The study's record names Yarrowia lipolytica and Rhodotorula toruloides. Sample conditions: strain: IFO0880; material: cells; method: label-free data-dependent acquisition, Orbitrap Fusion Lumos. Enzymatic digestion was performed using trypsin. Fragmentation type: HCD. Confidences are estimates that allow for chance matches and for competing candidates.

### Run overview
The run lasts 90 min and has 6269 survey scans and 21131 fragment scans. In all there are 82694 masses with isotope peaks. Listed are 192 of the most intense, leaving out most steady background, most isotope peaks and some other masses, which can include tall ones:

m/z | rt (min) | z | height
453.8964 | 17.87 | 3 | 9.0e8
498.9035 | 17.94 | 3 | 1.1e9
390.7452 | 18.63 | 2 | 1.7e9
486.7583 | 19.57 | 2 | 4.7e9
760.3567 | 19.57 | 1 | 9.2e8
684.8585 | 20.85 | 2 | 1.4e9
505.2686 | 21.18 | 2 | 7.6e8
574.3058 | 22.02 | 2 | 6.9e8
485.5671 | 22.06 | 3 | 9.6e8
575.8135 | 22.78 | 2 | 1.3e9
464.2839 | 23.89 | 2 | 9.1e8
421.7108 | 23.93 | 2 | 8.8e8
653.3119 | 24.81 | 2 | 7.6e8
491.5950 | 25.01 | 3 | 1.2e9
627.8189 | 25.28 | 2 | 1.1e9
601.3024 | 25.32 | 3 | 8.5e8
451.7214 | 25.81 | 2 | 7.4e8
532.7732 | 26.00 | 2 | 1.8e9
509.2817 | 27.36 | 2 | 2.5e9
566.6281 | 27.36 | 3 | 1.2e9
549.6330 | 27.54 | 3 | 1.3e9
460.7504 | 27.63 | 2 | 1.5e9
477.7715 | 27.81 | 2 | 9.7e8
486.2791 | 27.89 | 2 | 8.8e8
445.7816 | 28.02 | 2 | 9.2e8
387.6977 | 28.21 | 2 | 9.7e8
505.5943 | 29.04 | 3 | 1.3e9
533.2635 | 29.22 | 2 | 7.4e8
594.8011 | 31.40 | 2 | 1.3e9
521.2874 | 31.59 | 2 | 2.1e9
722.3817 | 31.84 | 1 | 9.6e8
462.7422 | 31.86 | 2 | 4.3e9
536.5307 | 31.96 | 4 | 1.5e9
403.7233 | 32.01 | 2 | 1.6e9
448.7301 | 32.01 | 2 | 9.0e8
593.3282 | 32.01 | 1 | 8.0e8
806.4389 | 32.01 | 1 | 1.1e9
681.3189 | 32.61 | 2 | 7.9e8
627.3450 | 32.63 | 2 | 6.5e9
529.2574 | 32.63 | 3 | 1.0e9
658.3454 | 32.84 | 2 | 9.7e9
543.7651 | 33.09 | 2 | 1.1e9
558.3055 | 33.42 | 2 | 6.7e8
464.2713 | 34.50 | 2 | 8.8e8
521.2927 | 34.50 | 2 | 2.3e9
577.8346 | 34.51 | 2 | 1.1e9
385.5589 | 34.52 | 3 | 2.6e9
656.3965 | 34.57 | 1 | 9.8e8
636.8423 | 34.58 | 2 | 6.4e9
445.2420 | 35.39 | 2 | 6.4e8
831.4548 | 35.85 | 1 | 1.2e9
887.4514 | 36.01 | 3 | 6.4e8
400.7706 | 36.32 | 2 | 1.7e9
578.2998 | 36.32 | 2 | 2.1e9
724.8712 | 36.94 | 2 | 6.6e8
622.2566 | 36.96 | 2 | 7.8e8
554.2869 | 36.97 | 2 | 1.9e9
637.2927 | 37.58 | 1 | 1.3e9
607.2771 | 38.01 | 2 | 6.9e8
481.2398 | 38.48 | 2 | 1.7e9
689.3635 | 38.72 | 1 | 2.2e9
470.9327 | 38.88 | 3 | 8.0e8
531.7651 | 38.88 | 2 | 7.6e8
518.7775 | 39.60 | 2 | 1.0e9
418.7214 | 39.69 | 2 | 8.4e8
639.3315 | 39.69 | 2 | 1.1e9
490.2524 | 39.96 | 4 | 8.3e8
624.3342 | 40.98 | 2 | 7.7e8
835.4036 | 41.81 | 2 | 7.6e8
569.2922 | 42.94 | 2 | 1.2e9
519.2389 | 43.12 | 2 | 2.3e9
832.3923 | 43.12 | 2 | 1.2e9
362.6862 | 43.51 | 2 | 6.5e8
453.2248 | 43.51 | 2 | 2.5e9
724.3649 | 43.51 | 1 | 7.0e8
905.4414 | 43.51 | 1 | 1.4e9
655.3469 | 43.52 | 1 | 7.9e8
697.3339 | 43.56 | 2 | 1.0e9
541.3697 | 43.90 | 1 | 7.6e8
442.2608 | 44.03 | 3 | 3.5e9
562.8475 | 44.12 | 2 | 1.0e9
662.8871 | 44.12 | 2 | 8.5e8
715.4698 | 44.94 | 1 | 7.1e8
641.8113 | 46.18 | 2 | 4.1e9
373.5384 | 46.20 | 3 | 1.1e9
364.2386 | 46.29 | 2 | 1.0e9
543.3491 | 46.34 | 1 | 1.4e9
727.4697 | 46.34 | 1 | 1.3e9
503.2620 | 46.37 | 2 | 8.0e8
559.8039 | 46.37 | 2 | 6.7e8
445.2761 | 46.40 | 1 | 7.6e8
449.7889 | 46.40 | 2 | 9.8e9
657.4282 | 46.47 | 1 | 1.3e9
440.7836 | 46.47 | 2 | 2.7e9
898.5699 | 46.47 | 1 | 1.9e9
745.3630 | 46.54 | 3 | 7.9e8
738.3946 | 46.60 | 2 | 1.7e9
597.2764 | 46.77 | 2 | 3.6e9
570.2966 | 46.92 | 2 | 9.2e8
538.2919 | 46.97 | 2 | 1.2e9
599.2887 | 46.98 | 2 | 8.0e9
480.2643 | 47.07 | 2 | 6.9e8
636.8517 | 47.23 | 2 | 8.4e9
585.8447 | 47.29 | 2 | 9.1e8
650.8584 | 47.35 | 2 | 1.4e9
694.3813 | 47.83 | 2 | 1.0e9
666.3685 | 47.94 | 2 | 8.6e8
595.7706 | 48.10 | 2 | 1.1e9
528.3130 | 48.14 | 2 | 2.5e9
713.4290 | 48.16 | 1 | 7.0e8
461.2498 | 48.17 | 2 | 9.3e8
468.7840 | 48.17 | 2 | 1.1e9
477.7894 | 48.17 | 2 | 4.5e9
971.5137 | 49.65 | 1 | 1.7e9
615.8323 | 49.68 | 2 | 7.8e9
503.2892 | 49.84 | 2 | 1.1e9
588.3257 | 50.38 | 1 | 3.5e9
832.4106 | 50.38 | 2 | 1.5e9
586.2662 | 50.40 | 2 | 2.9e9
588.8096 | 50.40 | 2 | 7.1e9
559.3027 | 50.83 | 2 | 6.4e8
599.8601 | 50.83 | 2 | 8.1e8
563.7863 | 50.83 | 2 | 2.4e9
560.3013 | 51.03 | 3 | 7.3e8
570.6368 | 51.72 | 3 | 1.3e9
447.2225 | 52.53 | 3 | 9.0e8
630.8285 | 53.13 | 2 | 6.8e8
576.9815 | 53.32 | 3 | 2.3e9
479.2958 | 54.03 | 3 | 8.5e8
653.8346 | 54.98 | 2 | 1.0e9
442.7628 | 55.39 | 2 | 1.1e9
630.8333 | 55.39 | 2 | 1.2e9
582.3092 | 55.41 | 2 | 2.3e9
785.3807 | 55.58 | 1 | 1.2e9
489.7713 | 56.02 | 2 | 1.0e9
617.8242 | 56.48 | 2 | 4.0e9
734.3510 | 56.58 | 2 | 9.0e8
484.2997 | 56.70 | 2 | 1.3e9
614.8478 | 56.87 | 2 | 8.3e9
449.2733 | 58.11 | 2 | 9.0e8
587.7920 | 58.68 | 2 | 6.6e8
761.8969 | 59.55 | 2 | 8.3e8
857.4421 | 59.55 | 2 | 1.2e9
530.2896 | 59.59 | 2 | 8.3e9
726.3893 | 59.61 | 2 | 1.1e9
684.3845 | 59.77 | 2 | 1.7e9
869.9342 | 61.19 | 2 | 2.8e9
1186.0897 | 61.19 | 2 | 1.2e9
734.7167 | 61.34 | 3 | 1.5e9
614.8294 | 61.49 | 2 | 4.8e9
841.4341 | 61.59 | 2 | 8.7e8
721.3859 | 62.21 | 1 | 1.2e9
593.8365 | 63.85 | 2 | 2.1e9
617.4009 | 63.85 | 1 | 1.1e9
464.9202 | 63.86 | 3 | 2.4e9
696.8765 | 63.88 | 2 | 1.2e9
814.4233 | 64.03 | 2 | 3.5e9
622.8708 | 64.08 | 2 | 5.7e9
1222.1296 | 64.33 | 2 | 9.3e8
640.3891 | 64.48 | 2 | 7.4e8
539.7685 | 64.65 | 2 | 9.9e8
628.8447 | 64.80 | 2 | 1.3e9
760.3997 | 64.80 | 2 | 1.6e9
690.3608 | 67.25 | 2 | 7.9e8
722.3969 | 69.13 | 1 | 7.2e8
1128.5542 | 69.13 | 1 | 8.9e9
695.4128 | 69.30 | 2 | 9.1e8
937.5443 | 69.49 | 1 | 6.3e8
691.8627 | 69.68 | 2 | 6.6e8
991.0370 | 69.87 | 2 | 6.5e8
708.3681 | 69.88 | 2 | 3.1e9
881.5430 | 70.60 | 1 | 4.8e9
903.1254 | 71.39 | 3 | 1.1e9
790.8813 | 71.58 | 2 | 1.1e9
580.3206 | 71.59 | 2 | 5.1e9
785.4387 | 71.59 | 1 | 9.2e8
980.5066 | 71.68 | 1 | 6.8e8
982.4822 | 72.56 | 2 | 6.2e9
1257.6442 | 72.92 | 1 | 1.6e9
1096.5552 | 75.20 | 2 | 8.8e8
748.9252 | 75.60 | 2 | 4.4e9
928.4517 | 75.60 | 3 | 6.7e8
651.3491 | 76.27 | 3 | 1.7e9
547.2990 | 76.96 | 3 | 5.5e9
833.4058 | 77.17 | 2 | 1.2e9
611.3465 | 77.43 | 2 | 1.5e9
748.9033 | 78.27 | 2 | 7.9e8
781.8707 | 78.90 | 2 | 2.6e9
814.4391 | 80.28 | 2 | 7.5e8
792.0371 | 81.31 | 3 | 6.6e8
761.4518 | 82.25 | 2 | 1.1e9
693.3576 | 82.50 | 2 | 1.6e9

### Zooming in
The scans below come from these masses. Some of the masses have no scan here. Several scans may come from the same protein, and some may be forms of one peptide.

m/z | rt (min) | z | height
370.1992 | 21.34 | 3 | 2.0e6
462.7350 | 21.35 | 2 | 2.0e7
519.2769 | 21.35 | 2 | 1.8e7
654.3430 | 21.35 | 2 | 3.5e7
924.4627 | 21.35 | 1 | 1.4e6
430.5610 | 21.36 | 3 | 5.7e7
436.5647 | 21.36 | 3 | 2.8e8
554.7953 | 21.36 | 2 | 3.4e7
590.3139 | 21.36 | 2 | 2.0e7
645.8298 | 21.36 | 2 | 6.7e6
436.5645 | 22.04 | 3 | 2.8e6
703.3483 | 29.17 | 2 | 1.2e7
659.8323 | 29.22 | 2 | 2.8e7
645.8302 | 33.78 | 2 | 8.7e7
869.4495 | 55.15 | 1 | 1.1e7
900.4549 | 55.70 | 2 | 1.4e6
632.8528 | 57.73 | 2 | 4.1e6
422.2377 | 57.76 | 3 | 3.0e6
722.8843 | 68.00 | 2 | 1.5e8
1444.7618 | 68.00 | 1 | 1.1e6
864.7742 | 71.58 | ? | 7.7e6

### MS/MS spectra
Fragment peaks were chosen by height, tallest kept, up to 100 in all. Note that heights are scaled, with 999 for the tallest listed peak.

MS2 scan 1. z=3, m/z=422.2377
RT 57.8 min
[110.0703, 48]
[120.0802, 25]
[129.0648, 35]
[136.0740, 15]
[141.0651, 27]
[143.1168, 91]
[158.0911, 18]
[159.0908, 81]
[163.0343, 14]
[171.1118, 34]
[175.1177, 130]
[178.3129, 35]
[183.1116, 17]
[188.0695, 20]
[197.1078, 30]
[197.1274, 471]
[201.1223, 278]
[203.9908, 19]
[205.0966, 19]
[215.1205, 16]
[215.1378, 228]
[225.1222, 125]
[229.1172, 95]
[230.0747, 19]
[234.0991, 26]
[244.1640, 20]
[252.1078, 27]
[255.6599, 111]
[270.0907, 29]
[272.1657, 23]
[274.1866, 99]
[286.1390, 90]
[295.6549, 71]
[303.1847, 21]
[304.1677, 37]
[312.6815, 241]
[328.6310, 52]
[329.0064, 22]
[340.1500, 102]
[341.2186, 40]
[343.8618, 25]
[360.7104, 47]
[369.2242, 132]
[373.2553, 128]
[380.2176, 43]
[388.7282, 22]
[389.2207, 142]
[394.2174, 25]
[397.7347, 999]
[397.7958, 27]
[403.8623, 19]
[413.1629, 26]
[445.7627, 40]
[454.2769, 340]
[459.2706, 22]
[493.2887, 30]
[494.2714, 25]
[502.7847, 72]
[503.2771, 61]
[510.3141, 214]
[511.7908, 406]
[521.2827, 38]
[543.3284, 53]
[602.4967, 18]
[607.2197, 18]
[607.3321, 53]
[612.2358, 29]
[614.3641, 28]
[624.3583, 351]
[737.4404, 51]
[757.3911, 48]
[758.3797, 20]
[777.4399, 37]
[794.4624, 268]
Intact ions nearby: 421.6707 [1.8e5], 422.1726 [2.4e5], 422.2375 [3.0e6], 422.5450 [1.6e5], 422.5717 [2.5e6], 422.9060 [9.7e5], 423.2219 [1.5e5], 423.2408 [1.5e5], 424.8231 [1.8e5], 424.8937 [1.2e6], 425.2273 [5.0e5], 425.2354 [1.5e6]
What it could be:
#1 ELDLGLNHVVR, probability 99%
Protein: Pre-mRNA-splicing factor RSE1 (FGENESH: predicted gene_7.187, A0A0K3CL64)
Peaks accounted for: 110.0703 immonium H | 143.1168 int LG-CO | 158.0911 y1-NH3 | 171.1118 int LG | 175.1177 y1 | 201.1223 int LD-CO | 215.1378 a2 | 225.1222 b2-H2O | 229.1172 int LD | 252.1078 int NH | 255.6599 y4^2 | 274.1866 y2 | 286.1390 int DLG | 303.1847 y8^3 | 304.1677 y5-NH3^2 | 312.6815 y5^2 | 340.1500 b3-H2O | 360.7104 y6-NH3^2 | 369.2242 y6^2 | 373.2553 y3 | 389.2207 y7-NH3^2 | 397.7347 y7^2 | 445.7627 y8-NH3^2 | 454.2769 y8^2 | 493.2887 y4-NH3 | 502.7847 y9-H2O^2 | 503.2771 y9-NH3^2 | 510.3141 y4 | 511.7908 y9^2 | 607.3321 y5-NH3 | 624.3583 y5 | 737.4404 y6 | 777.4399 y7-NH3 | 794.4624 y7

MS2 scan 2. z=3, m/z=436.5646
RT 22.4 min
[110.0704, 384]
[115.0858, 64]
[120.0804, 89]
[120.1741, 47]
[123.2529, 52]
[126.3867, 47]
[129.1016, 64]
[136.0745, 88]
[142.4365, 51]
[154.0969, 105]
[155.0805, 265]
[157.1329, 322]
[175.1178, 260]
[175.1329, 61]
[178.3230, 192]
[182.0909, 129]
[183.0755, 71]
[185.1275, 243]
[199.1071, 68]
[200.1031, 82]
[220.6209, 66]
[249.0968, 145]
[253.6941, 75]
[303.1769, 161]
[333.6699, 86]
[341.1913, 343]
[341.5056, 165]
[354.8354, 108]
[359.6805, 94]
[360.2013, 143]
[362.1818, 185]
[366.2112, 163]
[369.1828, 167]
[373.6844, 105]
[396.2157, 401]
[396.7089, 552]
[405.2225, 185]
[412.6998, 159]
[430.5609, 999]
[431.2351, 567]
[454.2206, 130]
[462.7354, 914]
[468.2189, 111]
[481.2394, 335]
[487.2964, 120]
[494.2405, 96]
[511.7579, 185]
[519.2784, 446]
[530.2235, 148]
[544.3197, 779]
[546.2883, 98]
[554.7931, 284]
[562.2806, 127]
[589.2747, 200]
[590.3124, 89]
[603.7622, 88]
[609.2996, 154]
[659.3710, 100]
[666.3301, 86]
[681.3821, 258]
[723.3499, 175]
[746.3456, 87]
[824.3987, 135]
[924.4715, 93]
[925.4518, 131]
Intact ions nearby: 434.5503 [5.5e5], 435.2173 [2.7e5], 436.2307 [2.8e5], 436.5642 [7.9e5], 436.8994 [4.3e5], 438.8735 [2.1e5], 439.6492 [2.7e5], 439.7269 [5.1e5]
What it could be:
#1 QAALDQHIQQR, probability 99%
Protein: BY PROTMAP: gi|472588509|gb|EMS25981.1| DUF1690 domain protein [Rhodosporidium toruloides NP11] gi|647396301|emb|CDR38346.1| RHTO0S03e08504g1_1 [Rhodosporidium toruloides] (FGENESH: predicted gene_1.517, A0A0K3CBY5)
Peaks accounted for: 110.0704 immonium H | 157.1329 int AL-CO | 175.1178 y1 | 182.0909 b2-H2O | 183.0755 b2-NH3 | 185.1275 int AL | 200.1031 b2 | 303.1769 y2 | 341.1913 y5^2 | 366.2112 b4-H2O | 373.6844 b7-H2O^2 | 396.7089 y6-NH3^2 | 405.2225 y6^2 | 430.5609 precursor-H2O^3 | 431.2351 y3 | 454.2206 y7-NH3^2 | 462.7354 y7^2 | 481.2394 b5-H2O | 519.2784 y8^2 | 544.3197 y4 | 546.2883 y9-NH3^2 | 554.7931 y9^2 | 590.3124 y10^2 | 609.2996 b6-H2O | 681.3821 y5 | 924.4715 y7

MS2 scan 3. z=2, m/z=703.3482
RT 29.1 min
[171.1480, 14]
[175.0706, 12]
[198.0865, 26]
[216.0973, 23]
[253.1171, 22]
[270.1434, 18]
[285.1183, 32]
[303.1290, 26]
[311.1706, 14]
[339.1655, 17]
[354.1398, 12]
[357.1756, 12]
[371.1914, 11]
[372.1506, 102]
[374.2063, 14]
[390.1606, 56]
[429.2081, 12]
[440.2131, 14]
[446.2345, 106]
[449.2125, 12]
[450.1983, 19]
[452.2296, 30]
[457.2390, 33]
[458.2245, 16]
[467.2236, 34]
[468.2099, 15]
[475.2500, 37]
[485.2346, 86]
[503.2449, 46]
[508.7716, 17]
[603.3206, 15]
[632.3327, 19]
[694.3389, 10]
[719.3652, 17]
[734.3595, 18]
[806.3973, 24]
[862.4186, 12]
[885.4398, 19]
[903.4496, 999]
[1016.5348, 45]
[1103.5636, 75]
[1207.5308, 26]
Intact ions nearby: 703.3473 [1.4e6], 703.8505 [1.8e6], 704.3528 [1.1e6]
What it could be:
#1 SSQSLPSSSVPSSR, probability 99%
Protein: BY PROTMAP: gi|472588509|gb|EMS25981.1| DUF1690 domain protein [Rhodosporidium toruloides NP11] gi|647396301|emb|CDR38346.1| RHTO0S03e08504g1_1 [Rhodosporidium toruloides] (FGENESH: predicted gene_1.517, A0A0K3CBY5)
Peaks accounted for: 175.0706 b2 | 198.0865 int SQ-H2O | 216.0973 int SQ | 285.1183 b3-H2O | 303.1290 b3 | 371.1914 int SSVP | 372.1506 b4-H2O | 390.1606 b4 | 429.2081 y4-NH3 | 446.2345 y4 | 452.2296 y9^2 | 458.2245 int PSSSV | 475.2500 a5 | 485.2346 b5-H2O | 503.2449 b5 | 508.7716 y10^2 | 632.3327 y6 | 694.3389 precursor-H2O^2 | 719.3652 y7 | 806.3973 y8 | 885.4398 y9-H2O | 903.4496 y9 | 1016.5348 y10 | 1103.5636 y11

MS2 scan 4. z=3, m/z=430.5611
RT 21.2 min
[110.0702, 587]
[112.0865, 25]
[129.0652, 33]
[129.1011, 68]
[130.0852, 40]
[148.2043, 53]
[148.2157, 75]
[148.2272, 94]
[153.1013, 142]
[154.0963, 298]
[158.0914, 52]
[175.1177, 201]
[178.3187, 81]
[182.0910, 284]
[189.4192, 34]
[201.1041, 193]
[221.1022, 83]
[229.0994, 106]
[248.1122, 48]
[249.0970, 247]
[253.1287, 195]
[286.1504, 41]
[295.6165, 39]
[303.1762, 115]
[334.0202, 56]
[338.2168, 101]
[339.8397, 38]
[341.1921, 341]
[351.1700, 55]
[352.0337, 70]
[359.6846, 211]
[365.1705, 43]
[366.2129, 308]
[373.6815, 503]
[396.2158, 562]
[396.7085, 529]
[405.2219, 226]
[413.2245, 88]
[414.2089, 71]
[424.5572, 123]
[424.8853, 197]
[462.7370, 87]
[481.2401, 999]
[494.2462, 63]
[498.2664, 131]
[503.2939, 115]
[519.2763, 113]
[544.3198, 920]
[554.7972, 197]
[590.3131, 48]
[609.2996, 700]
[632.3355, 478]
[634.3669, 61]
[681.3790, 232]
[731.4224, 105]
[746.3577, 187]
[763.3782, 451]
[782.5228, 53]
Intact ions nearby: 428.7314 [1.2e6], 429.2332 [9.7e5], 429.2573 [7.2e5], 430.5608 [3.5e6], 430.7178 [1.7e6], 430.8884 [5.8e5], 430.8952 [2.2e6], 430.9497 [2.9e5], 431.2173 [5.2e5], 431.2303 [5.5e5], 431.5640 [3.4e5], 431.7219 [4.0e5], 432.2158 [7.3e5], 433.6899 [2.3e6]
What it could be: none found

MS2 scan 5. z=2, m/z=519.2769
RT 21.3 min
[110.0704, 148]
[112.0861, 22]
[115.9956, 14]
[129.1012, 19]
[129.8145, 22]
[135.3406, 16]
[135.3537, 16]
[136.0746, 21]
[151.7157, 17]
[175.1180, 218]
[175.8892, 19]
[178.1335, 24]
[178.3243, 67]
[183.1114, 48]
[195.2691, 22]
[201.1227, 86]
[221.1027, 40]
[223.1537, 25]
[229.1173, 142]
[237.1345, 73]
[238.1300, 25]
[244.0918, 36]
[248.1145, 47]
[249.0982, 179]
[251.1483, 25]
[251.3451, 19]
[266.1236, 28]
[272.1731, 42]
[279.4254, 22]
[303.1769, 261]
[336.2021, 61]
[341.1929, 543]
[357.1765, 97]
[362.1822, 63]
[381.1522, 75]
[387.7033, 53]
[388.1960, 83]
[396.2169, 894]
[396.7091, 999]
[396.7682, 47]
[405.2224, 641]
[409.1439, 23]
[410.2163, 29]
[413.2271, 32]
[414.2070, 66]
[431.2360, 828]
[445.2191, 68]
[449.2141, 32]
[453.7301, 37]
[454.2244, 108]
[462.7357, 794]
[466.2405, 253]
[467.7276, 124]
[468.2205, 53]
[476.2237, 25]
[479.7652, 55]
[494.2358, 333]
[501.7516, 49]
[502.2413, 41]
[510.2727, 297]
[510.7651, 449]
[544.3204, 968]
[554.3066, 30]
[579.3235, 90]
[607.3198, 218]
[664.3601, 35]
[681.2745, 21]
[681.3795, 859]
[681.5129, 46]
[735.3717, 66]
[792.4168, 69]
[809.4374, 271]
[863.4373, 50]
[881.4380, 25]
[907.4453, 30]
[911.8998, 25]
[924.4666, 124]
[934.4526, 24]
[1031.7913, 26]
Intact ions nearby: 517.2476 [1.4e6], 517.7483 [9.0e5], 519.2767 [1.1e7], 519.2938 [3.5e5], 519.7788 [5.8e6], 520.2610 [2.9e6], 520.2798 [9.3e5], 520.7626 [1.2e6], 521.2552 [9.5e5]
Compared with scan 2, this peptide measures about 270.13 Da lighter. Recurring here: that scan's y2, y3, y4, y5, y5^2, y6^2, y7 and y7^2.
What it could be:
#1 LDQHIQQR, probability 99%
Protein: BY PROTMAP: gi|472588509|gb|EMS25981.1| DUF1690 domain protein [Rhodosporidium toruloides NP11] gi|647396301|emb|CDR38346.1| RHTO0S03e08504g1_1 [Rhodosporidium toruloides] (FGENESH: predicted gene_1.517, A0A0K3CBY5)
Peaks accounted for: 110.0704 immonium H | 112.0861 immonium R-NH3 | 175.1180 y1 | 201.1227 a2 | 223.1537 int HI-CO | 229.1173 b2 | 238.1300 int QH-CO | 244.0918 int DQ | 251.1483 int HI | 266.1236 int QH | 303.1769 y2 | 341.1929 y5^2 | 357.1765 b3 | 381.1522 int DQH | 396.7091 y6-NH3^2 | 405.2224 y6^2 | 413.2271 y3-H2O | 414.2070 y3-NH3 | 431.2360 y3 | 453.7301 y7-H2O^2 | 454.2244 y7-NH3^2 | 462.7357 y7^2 | 466.2405 a4 | 476.2237 b4-H2O | 494.2358 b4 | 510.2727 precursor-H2O^2 | 510.7651 precursor-NH3^2 | 544.3204 y4 | 579.3235 a5 | 607.3198 b5 | 681.3795 y5 | 735.3717 b6 | 792.4168 y6-NH3 | 809.4374 y6 | 863.4373 b7 | 907.4453 y7-NH3 | 924.4666 y7

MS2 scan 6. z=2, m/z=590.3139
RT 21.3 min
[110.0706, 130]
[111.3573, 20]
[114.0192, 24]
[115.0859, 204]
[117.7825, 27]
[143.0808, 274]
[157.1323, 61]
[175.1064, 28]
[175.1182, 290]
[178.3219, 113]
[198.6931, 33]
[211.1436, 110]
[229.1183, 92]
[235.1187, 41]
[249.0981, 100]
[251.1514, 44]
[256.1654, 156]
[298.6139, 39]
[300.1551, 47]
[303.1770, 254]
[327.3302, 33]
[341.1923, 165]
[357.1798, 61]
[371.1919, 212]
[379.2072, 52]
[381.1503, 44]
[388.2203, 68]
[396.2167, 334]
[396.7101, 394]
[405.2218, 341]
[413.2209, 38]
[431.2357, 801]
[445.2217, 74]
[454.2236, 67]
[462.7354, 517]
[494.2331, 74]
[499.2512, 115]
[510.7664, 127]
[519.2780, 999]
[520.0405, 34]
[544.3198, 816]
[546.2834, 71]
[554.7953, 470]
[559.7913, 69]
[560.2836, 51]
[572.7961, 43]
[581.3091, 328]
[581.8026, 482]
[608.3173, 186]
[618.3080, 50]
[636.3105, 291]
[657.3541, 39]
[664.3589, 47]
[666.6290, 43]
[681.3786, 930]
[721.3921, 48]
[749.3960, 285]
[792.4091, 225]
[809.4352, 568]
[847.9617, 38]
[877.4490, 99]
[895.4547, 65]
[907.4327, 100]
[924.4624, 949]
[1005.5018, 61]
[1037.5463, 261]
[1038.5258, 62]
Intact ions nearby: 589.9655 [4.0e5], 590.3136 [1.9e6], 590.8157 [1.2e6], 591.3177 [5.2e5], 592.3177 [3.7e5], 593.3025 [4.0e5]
Compared with scan 2, the neutral mass is about 128.06 Da lighter. Recurring here: scan 2's y4, y5, y5^2, y6^2, y7, y7^2, y8^2 and y9^2.
What it could be:
#1 AALDQHIQQR, probability 99%
Protein: BY PROTMAP: gi|472588509|gb|EMS25981.1| DUF1690 domain protein [Rhodosporidium toruloides NP11] gi|647396301|emb|CDR38346.1| RHTO0S03e08504g1_1 [Rhodosporidium toruloides] (FGENESH: predicted gene_1.517, A0A0K3CBY5)
Peaks accounted for: 110.0706 immonium H | 115.0859 a2 | 143.0808 b2 | 175.1182 y1 | 229.1183 int LD | 251.1514 int HI | 256.1654 b3 | 300.1551 int ALD | 303.1770 y2 | 341.1923 y5^2 | 371.1919 b4 | 379.2072 int QHI | 381.1503 int DQH | 396.7101 y6-NH3^2 | 405.2218 y6^2 | 431.2357 y3 | 454.2236 y7-NH3^2 | 462.7354 y7^2 | 494.2331 int LDQH | 499.2512 b5 | 510.7664 y8-NH3^2 | 519.2780 y8^2 | 544.3198 y4 | 546.2834 y9-NH3^2 | 554.7953 y9^2 | 581.3091 precursor-H2O^2 | 581.8026 precursor-NH3^2 | 608.3173 a6 | 636.3105 b6 | 681.3786 y5 | 749.3960 b7 | 792.4091 y6-NH3 | 809.4352 y6 | 877.4490 b8 | 907.4327 y7-NH3 | 924.4624 y7 | 1005.5018 b9 | 1037.5463 y8

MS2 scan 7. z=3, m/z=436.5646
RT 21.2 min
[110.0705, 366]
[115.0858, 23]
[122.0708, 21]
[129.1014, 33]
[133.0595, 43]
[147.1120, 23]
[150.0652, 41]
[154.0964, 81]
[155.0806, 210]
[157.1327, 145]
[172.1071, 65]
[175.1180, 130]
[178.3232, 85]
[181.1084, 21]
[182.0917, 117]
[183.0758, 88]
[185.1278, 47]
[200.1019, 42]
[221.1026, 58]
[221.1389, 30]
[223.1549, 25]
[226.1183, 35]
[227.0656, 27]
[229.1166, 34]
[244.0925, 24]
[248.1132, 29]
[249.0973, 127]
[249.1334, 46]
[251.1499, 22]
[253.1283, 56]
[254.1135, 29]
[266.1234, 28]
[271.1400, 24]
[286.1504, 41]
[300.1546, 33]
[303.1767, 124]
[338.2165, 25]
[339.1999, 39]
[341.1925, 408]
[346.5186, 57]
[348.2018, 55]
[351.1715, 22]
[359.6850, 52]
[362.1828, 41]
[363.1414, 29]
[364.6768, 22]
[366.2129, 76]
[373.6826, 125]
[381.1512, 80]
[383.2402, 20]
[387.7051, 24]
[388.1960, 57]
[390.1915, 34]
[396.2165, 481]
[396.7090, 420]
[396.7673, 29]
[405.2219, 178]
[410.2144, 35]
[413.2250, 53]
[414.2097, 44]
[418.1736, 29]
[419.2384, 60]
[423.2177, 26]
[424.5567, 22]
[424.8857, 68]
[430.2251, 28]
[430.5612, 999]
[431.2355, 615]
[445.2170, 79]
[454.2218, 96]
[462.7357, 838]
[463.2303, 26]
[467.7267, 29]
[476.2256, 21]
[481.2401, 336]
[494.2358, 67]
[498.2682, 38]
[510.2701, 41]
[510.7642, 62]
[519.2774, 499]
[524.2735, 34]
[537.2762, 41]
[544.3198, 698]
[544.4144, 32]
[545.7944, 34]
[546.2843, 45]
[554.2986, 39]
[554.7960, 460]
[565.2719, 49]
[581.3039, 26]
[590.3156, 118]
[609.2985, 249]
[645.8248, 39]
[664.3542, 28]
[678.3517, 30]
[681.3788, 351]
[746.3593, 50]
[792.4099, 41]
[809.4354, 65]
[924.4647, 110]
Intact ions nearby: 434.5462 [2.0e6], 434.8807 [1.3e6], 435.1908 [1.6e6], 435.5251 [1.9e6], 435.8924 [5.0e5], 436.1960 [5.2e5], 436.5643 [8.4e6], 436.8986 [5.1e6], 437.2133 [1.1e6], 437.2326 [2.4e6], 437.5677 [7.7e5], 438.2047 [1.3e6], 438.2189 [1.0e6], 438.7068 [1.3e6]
The same precursor as scan 2. Shared peaks include that scan's y5, y5^2, y6^2, y7, y7^2, y8^2, y9^2 and y10^2.
What it could be:
#1 QAALDQHIQQR, probability 99%
Protein: BY PROTMAP: gi|472588509|gb|EMS25981.1| DUF1690 domain protein [Rhodosporidium toruloides NP11] gi|647396301|emb|CDR38346.1| RHTO0S03e08504g1_1 [Rhodosporidium toruloides] (FGENESH: predicted gene_1.517, A0A0K3CBY5)
Peaks accounted for: 110.0705 immonium H | 157.1327 int AL-CO | 172.1071 a2 | 175.1180 y1 | 182.0917 b2-H2O | 183.0758 b2-NH3 | 185.1278 int AL | 200.1019 b2 | 223.1549 int HI-CO | 229.1166 int LD | 244.0925 int DQ | 251.1499 int HI | 253.1283 b3-H2O | 254.1135 b3-NH3 | 266.1234 int QH | 271.1400 b3 | 286.1504 y2-NH3 | 300.1546 int ALD | 303.1767 y2 | 341.1925 y5^2 | 346.5186 y8^3 | 366.2129 b4-H2O | 373.6826 b7-H2O^2 | 381.1512 int DQH | 396.7090 y6-NH3^2 | 405.2219 y6^2 | 413.2250 y3-H2O | 414.2097 y3-NH3 | 430.2251 b8-H2O^2 | 430.5612 precursor-H2O^3 | 431.2355 y3 | 454.2218 y7-NH3^2 | 462.7357 y7^2 | 481.2401 b5-H2O | 494.2358 int LDQH | 510.2701 y8-H2O^2 | 510.7642 y8-NH3^2 | 519.2774 y8^2 | 544.3198 y4 | 545.7944 y9-H2O^2 | 546.2843 y9-NH3^2 | 554.7960 y9^2 | 581.3039 y10-H2O^2 | 590.3156 y10^2 | 609.2985 b6-H2O | 664.3542 y5-NH3 | 681.3788 y5 | 746.3593 b7-H2O | 792.4099 y6-NH3 | 809.4354 y6 | 924.4647 y7

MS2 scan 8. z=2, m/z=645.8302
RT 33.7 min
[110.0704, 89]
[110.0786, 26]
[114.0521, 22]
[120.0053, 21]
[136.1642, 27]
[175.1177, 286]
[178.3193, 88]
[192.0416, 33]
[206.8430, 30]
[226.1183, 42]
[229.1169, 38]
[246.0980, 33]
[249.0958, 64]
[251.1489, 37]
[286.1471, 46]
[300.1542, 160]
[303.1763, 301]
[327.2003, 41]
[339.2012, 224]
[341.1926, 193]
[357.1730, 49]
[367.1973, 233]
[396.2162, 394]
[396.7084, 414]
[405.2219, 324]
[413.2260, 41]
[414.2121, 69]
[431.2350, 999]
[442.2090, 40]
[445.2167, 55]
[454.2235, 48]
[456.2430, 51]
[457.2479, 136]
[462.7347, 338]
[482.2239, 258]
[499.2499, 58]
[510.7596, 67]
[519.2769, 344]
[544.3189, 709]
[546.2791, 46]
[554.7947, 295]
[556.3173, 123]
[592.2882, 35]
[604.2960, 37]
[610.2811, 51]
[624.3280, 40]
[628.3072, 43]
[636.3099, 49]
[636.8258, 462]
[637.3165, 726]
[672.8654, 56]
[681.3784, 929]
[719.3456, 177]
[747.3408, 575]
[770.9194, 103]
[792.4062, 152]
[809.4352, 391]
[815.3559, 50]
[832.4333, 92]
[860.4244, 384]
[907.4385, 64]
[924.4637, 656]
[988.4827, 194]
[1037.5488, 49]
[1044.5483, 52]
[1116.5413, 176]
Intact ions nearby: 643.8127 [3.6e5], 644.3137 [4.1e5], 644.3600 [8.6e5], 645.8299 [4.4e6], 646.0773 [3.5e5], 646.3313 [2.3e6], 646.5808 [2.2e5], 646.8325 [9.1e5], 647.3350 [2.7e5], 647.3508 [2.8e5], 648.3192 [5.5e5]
Against scan 2, the neutral mass is about 17.03 Da lighter. Recurring here: that scan's y4, y5, y5^2, y6^2, y7, y7^2, y8^2 and y9^2.
What it could be:
#1 [Gln->pyro-Glu]-QAALDQHIQQR, probability 99%
Protein: BY PROTMAP: gi|472588509|gb|EMS25981.1| DUF1690 domain protein [Rhodosporidium toruloides NP11] gi|647396301|emb|CDR38346.1| RHTO0S03e08504g1_1 [Rhodosporidium toruloides] (FGENESH: predicted gene_1.517, A0A0K3CBY5)
Peaks accounted for: 110.0704 immonium H | 175.1177 y1 | 226.1183 a3 | 229.1169 int LD | 251.1489 int HI | 286.1471 y2-NH3 | 300.1542 int ALD | 303.1763 y2 | 339.2012 a4 | 341.1926 y5^2 | 357.1730 int LDQ | 367.1973 b4 | 396.7084 y6-NH3^2 | 405.2219 y6^2 | 413.2260 y3-H2O | 414.2121 y3-NH3 | 431.2350 y3 | 454.2235 y7-NH3^2 | 462.7347 y7^2 | 482.2239 b5 | 510.7596 y8-NH3^2 | 519.2769 y8^2 | 544.3189 y4 | 546.2791 y9-NH3^2 | 554.7947 y9^2 | 610.2811 b6 | 636.8258 precursor-H2O^2 | 637.3165 precursor-NH3^2 | 681.3784 y5 | 719.3456 a7 | 747.3408 b7 | 792.4062 y6-NH3 | 809.4352 y6 | 832.4333 a8 | 860.4244 b8 | 907.4385 y7-NH3 | 924.4637 y7 | 988.4827 b9 | 1037.5488 y8 | 1116.5413 b10

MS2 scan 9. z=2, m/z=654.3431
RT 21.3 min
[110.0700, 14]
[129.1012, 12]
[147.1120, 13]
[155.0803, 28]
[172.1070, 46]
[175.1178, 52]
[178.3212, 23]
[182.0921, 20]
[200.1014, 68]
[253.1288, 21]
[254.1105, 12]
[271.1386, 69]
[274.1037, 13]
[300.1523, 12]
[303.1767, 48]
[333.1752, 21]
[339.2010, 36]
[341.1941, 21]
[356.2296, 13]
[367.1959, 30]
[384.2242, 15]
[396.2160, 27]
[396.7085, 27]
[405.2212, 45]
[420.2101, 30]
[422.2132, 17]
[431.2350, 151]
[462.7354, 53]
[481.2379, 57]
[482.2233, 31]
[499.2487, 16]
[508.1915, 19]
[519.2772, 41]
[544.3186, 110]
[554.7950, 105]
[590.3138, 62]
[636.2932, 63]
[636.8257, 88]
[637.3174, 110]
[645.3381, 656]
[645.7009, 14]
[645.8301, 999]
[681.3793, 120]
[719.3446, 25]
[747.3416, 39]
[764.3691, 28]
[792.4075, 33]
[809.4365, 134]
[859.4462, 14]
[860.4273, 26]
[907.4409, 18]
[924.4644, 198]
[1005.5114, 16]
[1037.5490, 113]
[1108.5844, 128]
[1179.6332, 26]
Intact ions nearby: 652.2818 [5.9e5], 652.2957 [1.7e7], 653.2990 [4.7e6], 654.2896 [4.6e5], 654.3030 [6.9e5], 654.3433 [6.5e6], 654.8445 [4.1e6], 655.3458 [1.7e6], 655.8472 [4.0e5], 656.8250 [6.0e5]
The same neutral mass as scan 2, in a different charge state. The peaks in common include that scan's y5, y5^2, y6^2, y7, y7^2, y8^2, y9^2 and y10^2.
What it could be:
#1 QAALDQHIQQR, probability 99%
Protein: BY PROTMAP: gi|472588509|gb|EMS25981.1| DUF1690 domain protein [Rhodosporidium toruloides NP11] gi|647396301|emb|CDR38346.1| RHTO0S03e08504g1_1 [Rhodosporidium toruloides] (FGENESH: predicted gene_1.517, A0A0K3CBY5)
Peaks accounted for: 110.0700 immonium H | 172.1070 a2 | 175.1178 y1 | 182.0921 b2-H2O | 200.1014 b2 | 253.1288 b3-H2O | 254.1105 b3-NH3 | 271.1386 b3 | 300.1523 int ALD | 303.1767 y2 | 341.1941 y5^2 | 356.2296 a4 | 367.1959 b4-NH3 | 384.2242 b4 | 396.7085 y6-NH3^2 | 405.2212 y6^2 | 431.2350 y3 | 462.7354 y7^2 | 481.2379 b5-H2O | 482.2233 b5-NH3 | 499.2487 b5 | 519.2772 y8^2 | 544.3186 y4 | 554.7950 y9^2 | 590.3138 y10^2 | 645.3381 precursor-H2O^2 | 645.8301 precursor-NH3^2 | 681.3793 y5 | 747.3416 b7-NH3 | 764.3691 b7 | 792.4075 y6-NH3 | 809.4365 y6 | 859.4462 b8-H2O | 860.4273 b8-NH3 | 907.4409 y7-NH3 | 924.4644 y7 | 1005.5114 b9 | 1037.5490 y8 | 1108.5844 y9 | 1179.6332 y10

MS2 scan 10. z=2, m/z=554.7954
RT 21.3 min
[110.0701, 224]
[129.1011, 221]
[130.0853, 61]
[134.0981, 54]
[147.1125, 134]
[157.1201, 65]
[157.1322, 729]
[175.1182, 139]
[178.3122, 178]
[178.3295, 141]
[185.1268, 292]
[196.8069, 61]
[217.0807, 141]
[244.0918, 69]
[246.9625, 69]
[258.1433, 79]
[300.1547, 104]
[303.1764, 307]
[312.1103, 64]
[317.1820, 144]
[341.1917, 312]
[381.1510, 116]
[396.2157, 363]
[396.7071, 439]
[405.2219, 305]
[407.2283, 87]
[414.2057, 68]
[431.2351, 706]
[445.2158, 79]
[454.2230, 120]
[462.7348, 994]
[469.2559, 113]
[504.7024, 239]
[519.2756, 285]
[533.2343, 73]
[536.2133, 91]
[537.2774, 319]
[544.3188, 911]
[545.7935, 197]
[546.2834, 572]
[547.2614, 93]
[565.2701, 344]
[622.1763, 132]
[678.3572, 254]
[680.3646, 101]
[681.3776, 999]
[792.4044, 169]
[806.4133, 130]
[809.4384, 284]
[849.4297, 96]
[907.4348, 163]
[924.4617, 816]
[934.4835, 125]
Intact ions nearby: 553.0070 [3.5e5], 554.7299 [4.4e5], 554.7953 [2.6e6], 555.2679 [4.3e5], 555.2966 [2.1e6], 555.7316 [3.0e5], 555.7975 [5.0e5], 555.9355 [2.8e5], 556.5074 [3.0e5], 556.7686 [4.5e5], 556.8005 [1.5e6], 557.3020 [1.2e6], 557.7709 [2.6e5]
Against scan 5, this peptide measures about 71.04 Da heavier. The two peak together, so the shorter may have broken off the longer in the ion source. The peaks in common include that scan's y3, y4, y5, y5^2, y6, y6^2, y7 and y7^2. Moved by the same mass: scan 5's b2 to 300.1547 (b3 here), b4 to 565.2701 (b5 here), b5 to 678.3572 (b6 here), b6 to 806.4133 (b7 here).
What it could be:
#1 ALDQHIQQR, probability 99%
Protein: BY PROTMAP: gi|472588509|gb|EMS25981.1| DUF1690 domain protein [Rhodosporidium toruloides NP11] gi|647396301|emb|CDR38346.1| RHTO0S03e08504g1_1 [Rhodosporidium toruloides] (FGENESH: predicted gene_1.517, A0A0K3CBY5)
Peaks accounted for: 110.0701 immonium H | 157.1322 a2 | 175.1182 y1 | 185.1268 b2 | 244.0918 int DQ | 300.1547 b3 | 303.1764 y2 | 341.1917 y5^2 | 381.1510 int DQH | 396.7071 y6-NH3^2 | 405.2219 y6^2 | 414.2057 y3-NH3 | 431.2351 y3 | 454.2230 y7-NH3^2 | 462.7348 y7^2 | 519.2756 y8^2 | 537.2774 a5 | 544.3188 y4 | 545.7935 precursor-H2O^2 | 546.2834 precursor-NH3^2 | 547.2614 b5-H2O | 565.2701 b5 | 678.3572 b6 | 681.3776 y5 | 792.4044 y6-NH3 | 806.4133 b7 | 809.4384 y6 | 907.4348 y7-NH3 | 924.4617 y7

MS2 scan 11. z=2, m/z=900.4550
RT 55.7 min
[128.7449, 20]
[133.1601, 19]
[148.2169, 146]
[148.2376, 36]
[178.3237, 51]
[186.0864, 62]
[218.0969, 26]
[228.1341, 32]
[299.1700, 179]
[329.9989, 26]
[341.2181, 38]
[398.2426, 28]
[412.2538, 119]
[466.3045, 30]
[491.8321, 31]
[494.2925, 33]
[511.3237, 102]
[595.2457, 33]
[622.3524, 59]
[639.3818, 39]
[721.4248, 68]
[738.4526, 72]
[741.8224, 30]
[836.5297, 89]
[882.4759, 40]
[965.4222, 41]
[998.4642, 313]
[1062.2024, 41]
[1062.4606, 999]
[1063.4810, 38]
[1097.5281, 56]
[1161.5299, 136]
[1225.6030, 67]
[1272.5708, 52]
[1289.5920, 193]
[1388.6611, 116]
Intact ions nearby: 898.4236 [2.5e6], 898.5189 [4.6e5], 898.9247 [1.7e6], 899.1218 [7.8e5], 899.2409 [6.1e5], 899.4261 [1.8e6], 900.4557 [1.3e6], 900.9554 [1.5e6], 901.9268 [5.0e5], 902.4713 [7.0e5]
What it could be:
#1 ANLLVQVPGGQNATM[Oxidation]DR, probability 90%
Protein: Pre-mRNA-splicing factor RSE1 (FGENESH: predicted gene_7.187, A0A0K3CL64)
Peaks accounted for: 186.0864 b2 | 228.1341 int NL | 299.1700 b3 | 341.2181 int NLL | 412.2538 b4 | 494.2925 b5-NH3 | 511.3237 b5 | 622.3524 b6-NH3 | 639.3818 b6 | 721.4248 b7-NH3 | 738.4526 b7 | 965.4222 y9 | 998.4642 y10-CH4SO | 1062.4606 y10 | 1097.5281 y11-CH4SO | 1161.5299 y11 | 1272.5708 y12-NH3 | 1289.5920 y12 | 1388.6611 y13

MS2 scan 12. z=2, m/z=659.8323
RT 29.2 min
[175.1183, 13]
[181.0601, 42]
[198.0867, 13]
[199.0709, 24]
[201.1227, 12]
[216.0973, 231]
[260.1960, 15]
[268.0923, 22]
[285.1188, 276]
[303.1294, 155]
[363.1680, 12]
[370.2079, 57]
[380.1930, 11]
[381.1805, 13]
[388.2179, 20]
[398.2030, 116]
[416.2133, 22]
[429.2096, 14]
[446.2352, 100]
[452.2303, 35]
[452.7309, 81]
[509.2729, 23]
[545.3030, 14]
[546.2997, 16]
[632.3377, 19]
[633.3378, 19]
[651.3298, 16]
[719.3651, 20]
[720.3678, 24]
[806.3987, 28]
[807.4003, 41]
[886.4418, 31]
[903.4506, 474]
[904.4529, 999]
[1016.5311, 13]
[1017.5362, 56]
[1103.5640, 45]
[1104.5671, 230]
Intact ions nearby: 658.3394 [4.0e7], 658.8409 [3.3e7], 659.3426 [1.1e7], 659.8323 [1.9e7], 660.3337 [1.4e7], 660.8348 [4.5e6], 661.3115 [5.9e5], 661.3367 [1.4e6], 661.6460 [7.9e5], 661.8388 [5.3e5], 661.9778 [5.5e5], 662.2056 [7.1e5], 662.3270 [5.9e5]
Compared with scan 3, this peptide measures about 87.03 Da lighter. Shared peaks include that scan's y4, y6, y7, y8, y9, y9^2, y10 and y11. Moved by the same mass: scan 3's b3 to 216.0973 (b2 here), b4 to 303.1294 (b3 here), b5 to 416.2133 (b4 here).
What it could be:
#1 SQSLPSSSVPSSR, probability 99%
Protein: BY PROTMAP: gi|472588509|gb|EMS25981.1| DUF1690 domain protein [Rhodosporidium toruloides NP11] gi|647396301|emb|CDR38346.1| RHTO0S03e08504g1_1 [Rhodosporidium toruloides] (FGENESH: predicted gene_1.517, A0A0K3CBY5)
Peaks accounted for: 175.1183 y1 | 198.0867 b2-H2O | 199.0709 b2-NH3 | 201.1227 int SL | 216.0973 b2 | 285.1188 b3-H2O | 303.1294 b3 | 388.2179 a4 | 398.2030 b4-H2O | 416.2133 b4 | 429.2096 y4-NH3 | 446.2352 y4 | 452.2303 y9^2 | 545.3030 y5 | 632.3377 y6 | 719.3651 y7 | 806.3987 y8 | 903.4506 y9 | 1016.5311 y10 | 1103.5640 y11

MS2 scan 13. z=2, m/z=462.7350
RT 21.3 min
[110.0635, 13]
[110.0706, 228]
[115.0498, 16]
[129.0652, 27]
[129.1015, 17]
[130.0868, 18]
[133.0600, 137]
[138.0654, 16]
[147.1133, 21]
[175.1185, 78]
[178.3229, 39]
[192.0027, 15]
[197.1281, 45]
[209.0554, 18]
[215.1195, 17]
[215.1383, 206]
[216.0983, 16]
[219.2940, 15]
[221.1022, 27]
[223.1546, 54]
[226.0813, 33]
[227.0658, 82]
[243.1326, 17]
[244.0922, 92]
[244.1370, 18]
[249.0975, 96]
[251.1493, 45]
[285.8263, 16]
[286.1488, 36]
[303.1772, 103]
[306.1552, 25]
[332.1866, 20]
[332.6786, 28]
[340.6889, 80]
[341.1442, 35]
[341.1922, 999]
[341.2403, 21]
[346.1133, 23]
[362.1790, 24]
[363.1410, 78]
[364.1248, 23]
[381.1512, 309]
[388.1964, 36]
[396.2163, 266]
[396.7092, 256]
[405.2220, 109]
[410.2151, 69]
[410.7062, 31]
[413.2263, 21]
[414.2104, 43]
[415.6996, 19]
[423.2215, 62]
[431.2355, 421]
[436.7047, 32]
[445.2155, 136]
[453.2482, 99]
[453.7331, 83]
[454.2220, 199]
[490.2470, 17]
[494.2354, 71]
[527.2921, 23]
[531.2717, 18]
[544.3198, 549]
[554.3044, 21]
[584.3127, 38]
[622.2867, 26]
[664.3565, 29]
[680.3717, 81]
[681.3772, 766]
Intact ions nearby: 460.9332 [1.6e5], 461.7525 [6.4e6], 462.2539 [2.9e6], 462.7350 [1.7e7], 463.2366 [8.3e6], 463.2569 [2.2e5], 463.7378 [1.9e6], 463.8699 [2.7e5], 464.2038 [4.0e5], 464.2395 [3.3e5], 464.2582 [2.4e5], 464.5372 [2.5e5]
Against scan 5, this peptide measures about 113.08 Da lighter. The two peak together, so the shorter may have broken off the longer in the ion source. The peaks in common include scan 5's y1, y2, y3, y4, y5, y5^2 and y6^2. Moved by the same mass: scan 5's b3 to 244.0922 (b2 here), b4 to 381.1512 (b3 here), b5 to 494.2354 (b4 here).
What it could be:
#1 DQHIQQR, probability 99%
Protein: BY PROTMAP: gi|472588509|gb|EMS25981.1| DUF1690 domain protein [Rhodosporidium toruloides NP11] gi|647396301|emb|CDR38346.1| RHTO0S03e08504g1_1 [Rhodosporidium toruloides] (FGENESH: predicted gene_1.517, A0A0K3CBY5)
Peaks accounted for: 110.0706 immonium H | 175.1185 y1 | 216.0983 a2 | 223.1546 int HI-CO | 226.0813 b2-H2O | 227.0658 b2-NH3 | 244.0922 b2 | 251.1493 int HI | 286.1488 y2-NH3 | 303.1772 y2 | 332.6786 y5-NH3^2 | 341.1922 y5^2 | 363.1410 b3-H2O | 364.1248 b3-NH3 | 381.1512 b3 | 396.7092 y6-NH3^2 | 405.2220 y6^2 | 413.2263 y3-H2O | 414.2104 y3-NH3 | 431.2355 y3 | 453.7331 precursor-H2O^2 | 454.2220 precursor-NH3^2 | 494.2354 b4 | 527.2921 y4-NH3 | 544.3198 y4 | 664.3565 y5-NH3 | 681.3772 y5

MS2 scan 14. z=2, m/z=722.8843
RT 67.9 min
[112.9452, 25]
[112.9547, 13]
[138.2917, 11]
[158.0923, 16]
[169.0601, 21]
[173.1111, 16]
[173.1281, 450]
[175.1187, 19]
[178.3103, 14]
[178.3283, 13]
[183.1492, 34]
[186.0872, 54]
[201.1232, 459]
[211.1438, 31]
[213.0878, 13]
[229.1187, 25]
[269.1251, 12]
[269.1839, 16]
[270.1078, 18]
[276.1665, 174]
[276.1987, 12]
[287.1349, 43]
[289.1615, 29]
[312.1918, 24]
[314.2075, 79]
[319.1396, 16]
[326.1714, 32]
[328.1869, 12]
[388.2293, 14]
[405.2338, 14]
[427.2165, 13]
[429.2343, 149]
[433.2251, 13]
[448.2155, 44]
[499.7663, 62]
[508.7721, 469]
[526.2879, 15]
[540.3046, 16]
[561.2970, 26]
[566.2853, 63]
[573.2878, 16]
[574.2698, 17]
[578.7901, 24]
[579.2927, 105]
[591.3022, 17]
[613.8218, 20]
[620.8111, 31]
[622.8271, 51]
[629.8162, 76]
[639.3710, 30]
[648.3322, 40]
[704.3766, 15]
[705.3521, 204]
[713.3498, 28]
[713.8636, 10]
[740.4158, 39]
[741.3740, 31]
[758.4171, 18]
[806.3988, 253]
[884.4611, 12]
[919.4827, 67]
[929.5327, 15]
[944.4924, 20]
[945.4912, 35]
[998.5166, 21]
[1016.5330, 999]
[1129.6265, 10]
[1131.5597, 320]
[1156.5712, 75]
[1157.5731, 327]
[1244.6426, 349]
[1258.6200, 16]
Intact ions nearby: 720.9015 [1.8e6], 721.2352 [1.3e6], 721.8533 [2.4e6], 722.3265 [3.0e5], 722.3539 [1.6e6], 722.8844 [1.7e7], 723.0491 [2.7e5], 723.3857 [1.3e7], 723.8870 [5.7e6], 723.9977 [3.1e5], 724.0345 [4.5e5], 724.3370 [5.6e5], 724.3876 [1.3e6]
What it could be:
#1 TVLDPLTGSLGDTR, probability 99%
Protein: Pre-mRNA-splicing factor RSE1 (FGENESH: predicted gene_7.187, A0A0K3CL64)
Peaks accounted for: 158.0923 y1-NH3 | 173.1281 a2 | 175.1187 y1 | 183.1492 int PL-CO | 201.1232 b2 | 211.1438 int PL | 213.0878 int DP | 229.1187 int LD | 276.1665 y2 | 312.1918 int PLT | 314.2075 b3 | 326.1714 int LDP | 328.1869 int VLD | 427.2165 int DPLT | 429.2343 b4 | 448.2155 y4 | 499.7663 y10-H2O^2 | 508.7721 y10^2 | 526.2879 b5 | 561.2970 y5 | 566.2853 y11^2 | 613.8218 y12-H2O^2 | 622.8271 y12^2 | 639.3710 b6 | 648.3322 y6 | 705.3521 y7 | 740.4158 b7 | 806.3988 y8 | 919.4827 y9 | 998.5166 y10-H2O | 1016.5330 y10 | 1131.5597 y11 | 1244.6426 y12
Another precursor seems to contribute: NATPDWEQLVGGR [z=2] - 186.0872 b2 | 287.1349 b3 | 289.1615 y3 | 388.2293 y4 | 758.4171 y7 | 944.4924 y8 | 1156.5712 y10

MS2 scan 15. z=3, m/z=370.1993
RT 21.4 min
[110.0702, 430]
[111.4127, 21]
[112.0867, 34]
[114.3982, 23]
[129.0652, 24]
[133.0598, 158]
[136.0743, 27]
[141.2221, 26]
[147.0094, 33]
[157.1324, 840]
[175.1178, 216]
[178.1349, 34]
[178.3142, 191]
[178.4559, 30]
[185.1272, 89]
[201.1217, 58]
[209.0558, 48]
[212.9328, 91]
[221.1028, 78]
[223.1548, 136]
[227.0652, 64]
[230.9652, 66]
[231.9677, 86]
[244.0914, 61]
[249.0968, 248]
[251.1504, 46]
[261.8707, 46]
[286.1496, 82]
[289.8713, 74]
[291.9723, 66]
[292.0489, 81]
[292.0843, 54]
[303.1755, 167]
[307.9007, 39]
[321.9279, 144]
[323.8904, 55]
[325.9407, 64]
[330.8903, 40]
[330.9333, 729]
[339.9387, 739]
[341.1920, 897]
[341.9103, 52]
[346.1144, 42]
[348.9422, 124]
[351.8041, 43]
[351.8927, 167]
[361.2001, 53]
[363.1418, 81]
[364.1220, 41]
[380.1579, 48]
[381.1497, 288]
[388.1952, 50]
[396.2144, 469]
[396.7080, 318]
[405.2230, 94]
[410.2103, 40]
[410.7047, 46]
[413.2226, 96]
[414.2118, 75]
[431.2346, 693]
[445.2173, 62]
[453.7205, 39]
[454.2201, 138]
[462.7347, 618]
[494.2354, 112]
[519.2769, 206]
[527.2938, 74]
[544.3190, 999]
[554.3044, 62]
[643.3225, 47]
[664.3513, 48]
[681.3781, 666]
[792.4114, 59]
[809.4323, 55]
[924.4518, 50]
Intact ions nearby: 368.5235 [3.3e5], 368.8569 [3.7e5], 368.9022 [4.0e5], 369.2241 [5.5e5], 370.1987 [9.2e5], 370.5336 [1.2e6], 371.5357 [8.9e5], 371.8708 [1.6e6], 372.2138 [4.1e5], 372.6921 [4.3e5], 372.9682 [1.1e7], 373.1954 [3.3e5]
Same neutral mass as scan 10, in a different charge state and at about the same time. Recurring here: that scan's y4, y5, y5^2, y6, y6^2, y7, y7^2 and y8^2.
What it could be:
#1 ALDQHIQQR, probability 99%
Protein: BY PROTMAP: gi|472588509|gb|EMS25981.1| DUF1690 domain protein [Rhodosporidium toruloides NP11] gi|647396301|emb|CDR38346.1| RHTO0S03e08504g1_1 [Rhodosporidium toruloides] (FGENESH: predicted gene_1.517, A0A0K3CBY5)
Peaks accounted for: 110.0702 immonium H | 112.0867 immonium R-NH3 | 157.1324 a2 | 175.1178 y1 | 185.1272 b2 | 223.1548 int HI-CO | 244.0914 int DQ | 251.1504 int HI | 286.1496 y2-NH3 | 303.1755 y2 | 341.1920 y5^2 | 381.1497 int DQH | 396.7080 y6-NH3^2 | 405.2230 y6^2 | 413.2226 y3-H2O | 414.2118 y3-NH3 | 431.2346 y3 | 454.2201 y7-NH3^2 | 462.7347 y7^2 | 494.2354 int LDQH | 519.2769 y8^2 | 527.2938 y4-NH3 | 544.3190 y4 | 664.3513 y5-NH3 | 681.3781 y5 | 792.4114 y6-NH3 | 809.4323 y6 | 924.4518 y7

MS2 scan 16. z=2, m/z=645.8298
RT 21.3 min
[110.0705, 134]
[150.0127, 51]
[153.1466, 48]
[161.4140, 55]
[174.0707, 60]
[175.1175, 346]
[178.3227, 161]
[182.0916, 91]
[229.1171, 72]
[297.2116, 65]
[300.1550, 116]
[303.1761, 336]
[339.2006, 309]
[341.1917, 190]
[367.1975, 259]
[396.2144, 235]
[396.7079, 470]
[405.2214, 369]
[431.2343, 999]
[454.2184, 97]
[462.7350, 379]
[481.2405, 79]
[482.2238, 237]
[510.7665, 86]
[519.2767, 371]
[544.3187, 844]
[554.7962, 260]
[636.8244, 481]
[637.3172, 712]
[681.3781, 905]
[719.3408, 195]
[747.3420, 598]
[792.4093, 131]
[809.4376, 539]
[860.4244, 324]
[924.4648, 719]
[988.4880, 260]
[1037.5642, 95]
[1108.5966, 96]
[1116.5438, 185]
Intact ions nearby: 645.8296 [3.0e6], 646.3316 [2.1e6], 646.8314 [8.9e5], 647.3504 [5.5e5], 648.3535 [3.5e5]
Same precursor as scan 8, but 12 min earlier. Shared peaks include scan 8's y5, y5^2, y6, y6^2, y7, y7^2, y8^2 and y9^2.
What it could be:
#1 [Gln->pyro-Glu]-QAALDQHIQQR, probability 99%
Protein: BY PROTMAP: gi|472588509|gb|EMS25981.1| DUF1690 domain protein [Rhodosporidium toruloides NP11] gi|647396301|emb|CDR38346.1| RHTO0S03e08504g1_1 [Rhodosporidium toruloides] (FGENESH: predicted gene_1.517, A0A0K3CBY5)
Peaks accounted for: 110.0705 immonium H | 175.1175 y1 | 229.1171 int LD | 300.1550 int ALD | 303.1761 y2 | 339.2006 a4 | 341.1917 y5^2 | 367.1975 b4 | 396.7079 y6-NH3^2 | 405.2214 y6^2 | 431.2343 y3 | 454.2184 y7-NH3^2 | 462.7350 y7^2 | 482.2238 b5 | 510.7665 y8-NH3^2 | 519.2767 y8^2 | 544.3187 y4 | 554.7962 y9^2 | 636.8244 precursor-H2O^2 | 637.3172 precursor-NH3^2 | 681.3781 y5 | 719.3408 a7 | 747.3420 b7 | 792.4093 y6-NH3 | 809.4376 y6 | 860.4244 b8 | 924.4648 y7 | 988.4880 b9 | 1116.5438 b10

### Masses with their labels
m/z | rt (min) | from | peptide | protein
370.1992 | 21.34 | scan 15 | ALDQHIQQR | BY PROTMAP: gi|472588509|gb|EMS25981.1| DUF1690 domain protein [Rhodosporidium toruloides NP11] gi|647396301|emb|CDR38346.1| RHTO0S03e08504g1_1 [Rhodosporidium toruloides] (A0A0K3CBY5)
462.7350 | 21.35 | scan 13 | DQHIQQR | BY PROTMAP: gi|472588509|gb|EMS25981.1| DUF1690 domain protein [Rhodosporidium toruloides NP11] gi|647396301|emb|CDR38346.1| RHTO0S03e08504g1_1 [Rhodosporidium toruloides] (A0A0K3CBY5)
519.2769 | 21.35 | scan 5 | LDQHIQQR | BY PROTMAP: gi|472588509|gb|EMS25981.1| DUF1690 domain protein [Rhodosporidium toruloides NP11] gi|647396301|emb|CDR38346.1| RHTO0S03e08504g1_1 [Rhodosporidium toruloides] (A0A0K3CBY5)
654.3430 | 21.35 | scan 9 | QAALDQHIQQR | BY PROTMAP: gi|472588509|gb|EMS25981.1| DUF1690 domain protein [Rhodosporidium toruloides NP11] gi|647396301|emb|CDR38346.1| RHTO0S03e08504g1_1 [Rhodosporidium toruloides] (A0A0K3CBY5)
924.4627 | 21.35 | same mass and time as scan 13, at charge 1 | DQHIQQR | BY PROTMAP: gi|472588509|gb|EMS25981.1| DUF1690 domain protein [Rhodosporidium toruloides NP11] gi|647396301|emb|CDR38346.1| RHTO0S03e08504g1_1 [Rhodosporidium toruloides] (A0A0K3CBY5)
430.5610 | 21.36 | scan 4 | unlabelled | -
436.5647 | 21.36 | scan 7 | QAALDQHIQQR | BY PROTMAP: gi|472588509|gb|EMS25981.1| DUF1690 domain protein [Rhodosporidium toruloides NP11] gi|647396301|emb|CDR38346.1| RHTO0S03e08504g1_1 [Rhodosporidium toruloides] (A0A0K3CBY5)
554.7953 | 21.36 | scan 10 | ALDQHIQQR | BY PROTMAP: gi|472588509|gb|EMS25981.1| DUF1690 domain protein [Rhodosporidium toruloides NP11] gi|647396301|emb|CDR38346.1| RHTO0S03e08504g1_1 [Rhodosporidium toruloides] (A0A0K3CBY5)
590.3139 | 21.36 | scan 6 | AALDQHIQQR | BY PROTMAP: gi|472588509|gb|EMS25981.1| DUF1690 domain protein [Rhodosporidium toruloides NP11] gi|647396301|emb|CDR38346.1| RHTO0S03e08504g1_1 [Rhodosporidium toruloides] (A0A0K3CBY5)
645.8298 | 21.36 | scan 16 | [Gln->pyro-Glu]-QAALDQHIQQR | BY PROTMAP: gi|472588509|gb|EMS25981.1| DUF1690 domain protein [Rhodosporidium toruloides NP11] gi|647396301|emb|CDR38346.1| RHTO0S03e08504g1_1 [Rhodosporidium toruloides] (A0A0K3CBY5)
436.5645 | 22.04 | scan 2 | QAALDQHIQQR | BY PROTMAP: gi|472588509|gb|EMS25981.1| DUF1690 domain protein [Rhodosporidium toruloides NP11] gi|647396301|emb|CDR38346.1| RHTO0S03e08504g1_1 [Rhodosporidium toruloides] (A0A0K3CBY5)
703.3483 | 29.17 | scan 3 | SSQSLPSSSVPSSR | BY PROTMAP: gi|472588509|gb|EMS25981.1| DUF1690 domain protein [Rhodosporidium toruloides NP11] gi|647396301|emb|CDR38346.1| RHTO0S03e08504g1_1 [Rhodosporidium toruloides] (A0A0K3CBY5)
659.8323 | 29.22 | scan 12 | SQSLPSSSVPSSR | BY PROTMAP: gi|472588509|gb|EMS25981.1| DUF1690 domain protein [Rhodosporidium toruloides NP11] gi|647396301|emb|CDR38346.1| RHTO0S03e08504g1_1 [Rhodosporidium toruloides] (A0A0K3CBY5)
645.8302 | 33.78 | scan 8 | [Gln->pyro-Glu]-QAALDQHIQQR | BY PROTMAP: gi|472588509|gb|EMS25981.1| DUF1690 domain protein [Rhodosporidium toruloides NP11] gi|647396301|emb|CDR38346.1| RHTO0S03e08504g1_1 [Rhodosporidium toruloides] (A0A0K3CBY5)
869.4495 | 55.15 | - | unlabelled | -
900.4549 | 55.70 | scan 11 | ANLLVQVPGGQNATM[Oxidation]DR | Pre-mRNA-splicing factor RSE1 (A0A0K3CL64)
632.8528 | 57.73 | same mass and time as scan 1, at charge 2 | ELDLGLNHVVR | Pre-mRNA-splicing factor RSE1 (A0A0K3CL64)
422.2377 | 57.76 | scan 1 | ELDLGLNHVVR | Pre-mRNA-splicing factor RSE1 (A0A0K3CL64)
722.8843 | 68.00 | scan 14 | TVLDPLTGSLGDTR | Pre-mRNA-splicing factor RSE1 (A0A0K3CL64)
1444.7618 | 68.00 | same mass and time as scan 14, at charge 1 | TVLDPLTGSLGDTR | Pre-mRNA-splicing factor RSE1 (A0A0K3CL64)
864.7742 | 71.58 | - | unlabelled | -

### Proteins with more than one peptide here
- Scans 1, 11 and 14: 3 peptides of Pre-mRNA-splicing factor RSE1 (FGENESH: predicted gene_7.187, A0A0K3CL64). These scans cover residues 214-224, 234-250 and 687-700 of its 1212 residues.
- Scans 2, 3, 5, 6, 7, 8, 9, 10, 12, 13, 15 and 16: 7 peptides of BY PROTMAP: gi|472588509|gb|EMS25981.1| DUF1690 domain protein [Rhodosporidium toruloides NP11] gi|647396301|emb|CDR38346.1| RHTO0S03e08504g1_1 [Rhodosporidium toruloides] (FGENESH: predicted gene_1.517, A0A0K3CBY5). These scans cover residues 39-63 of its 185 residues.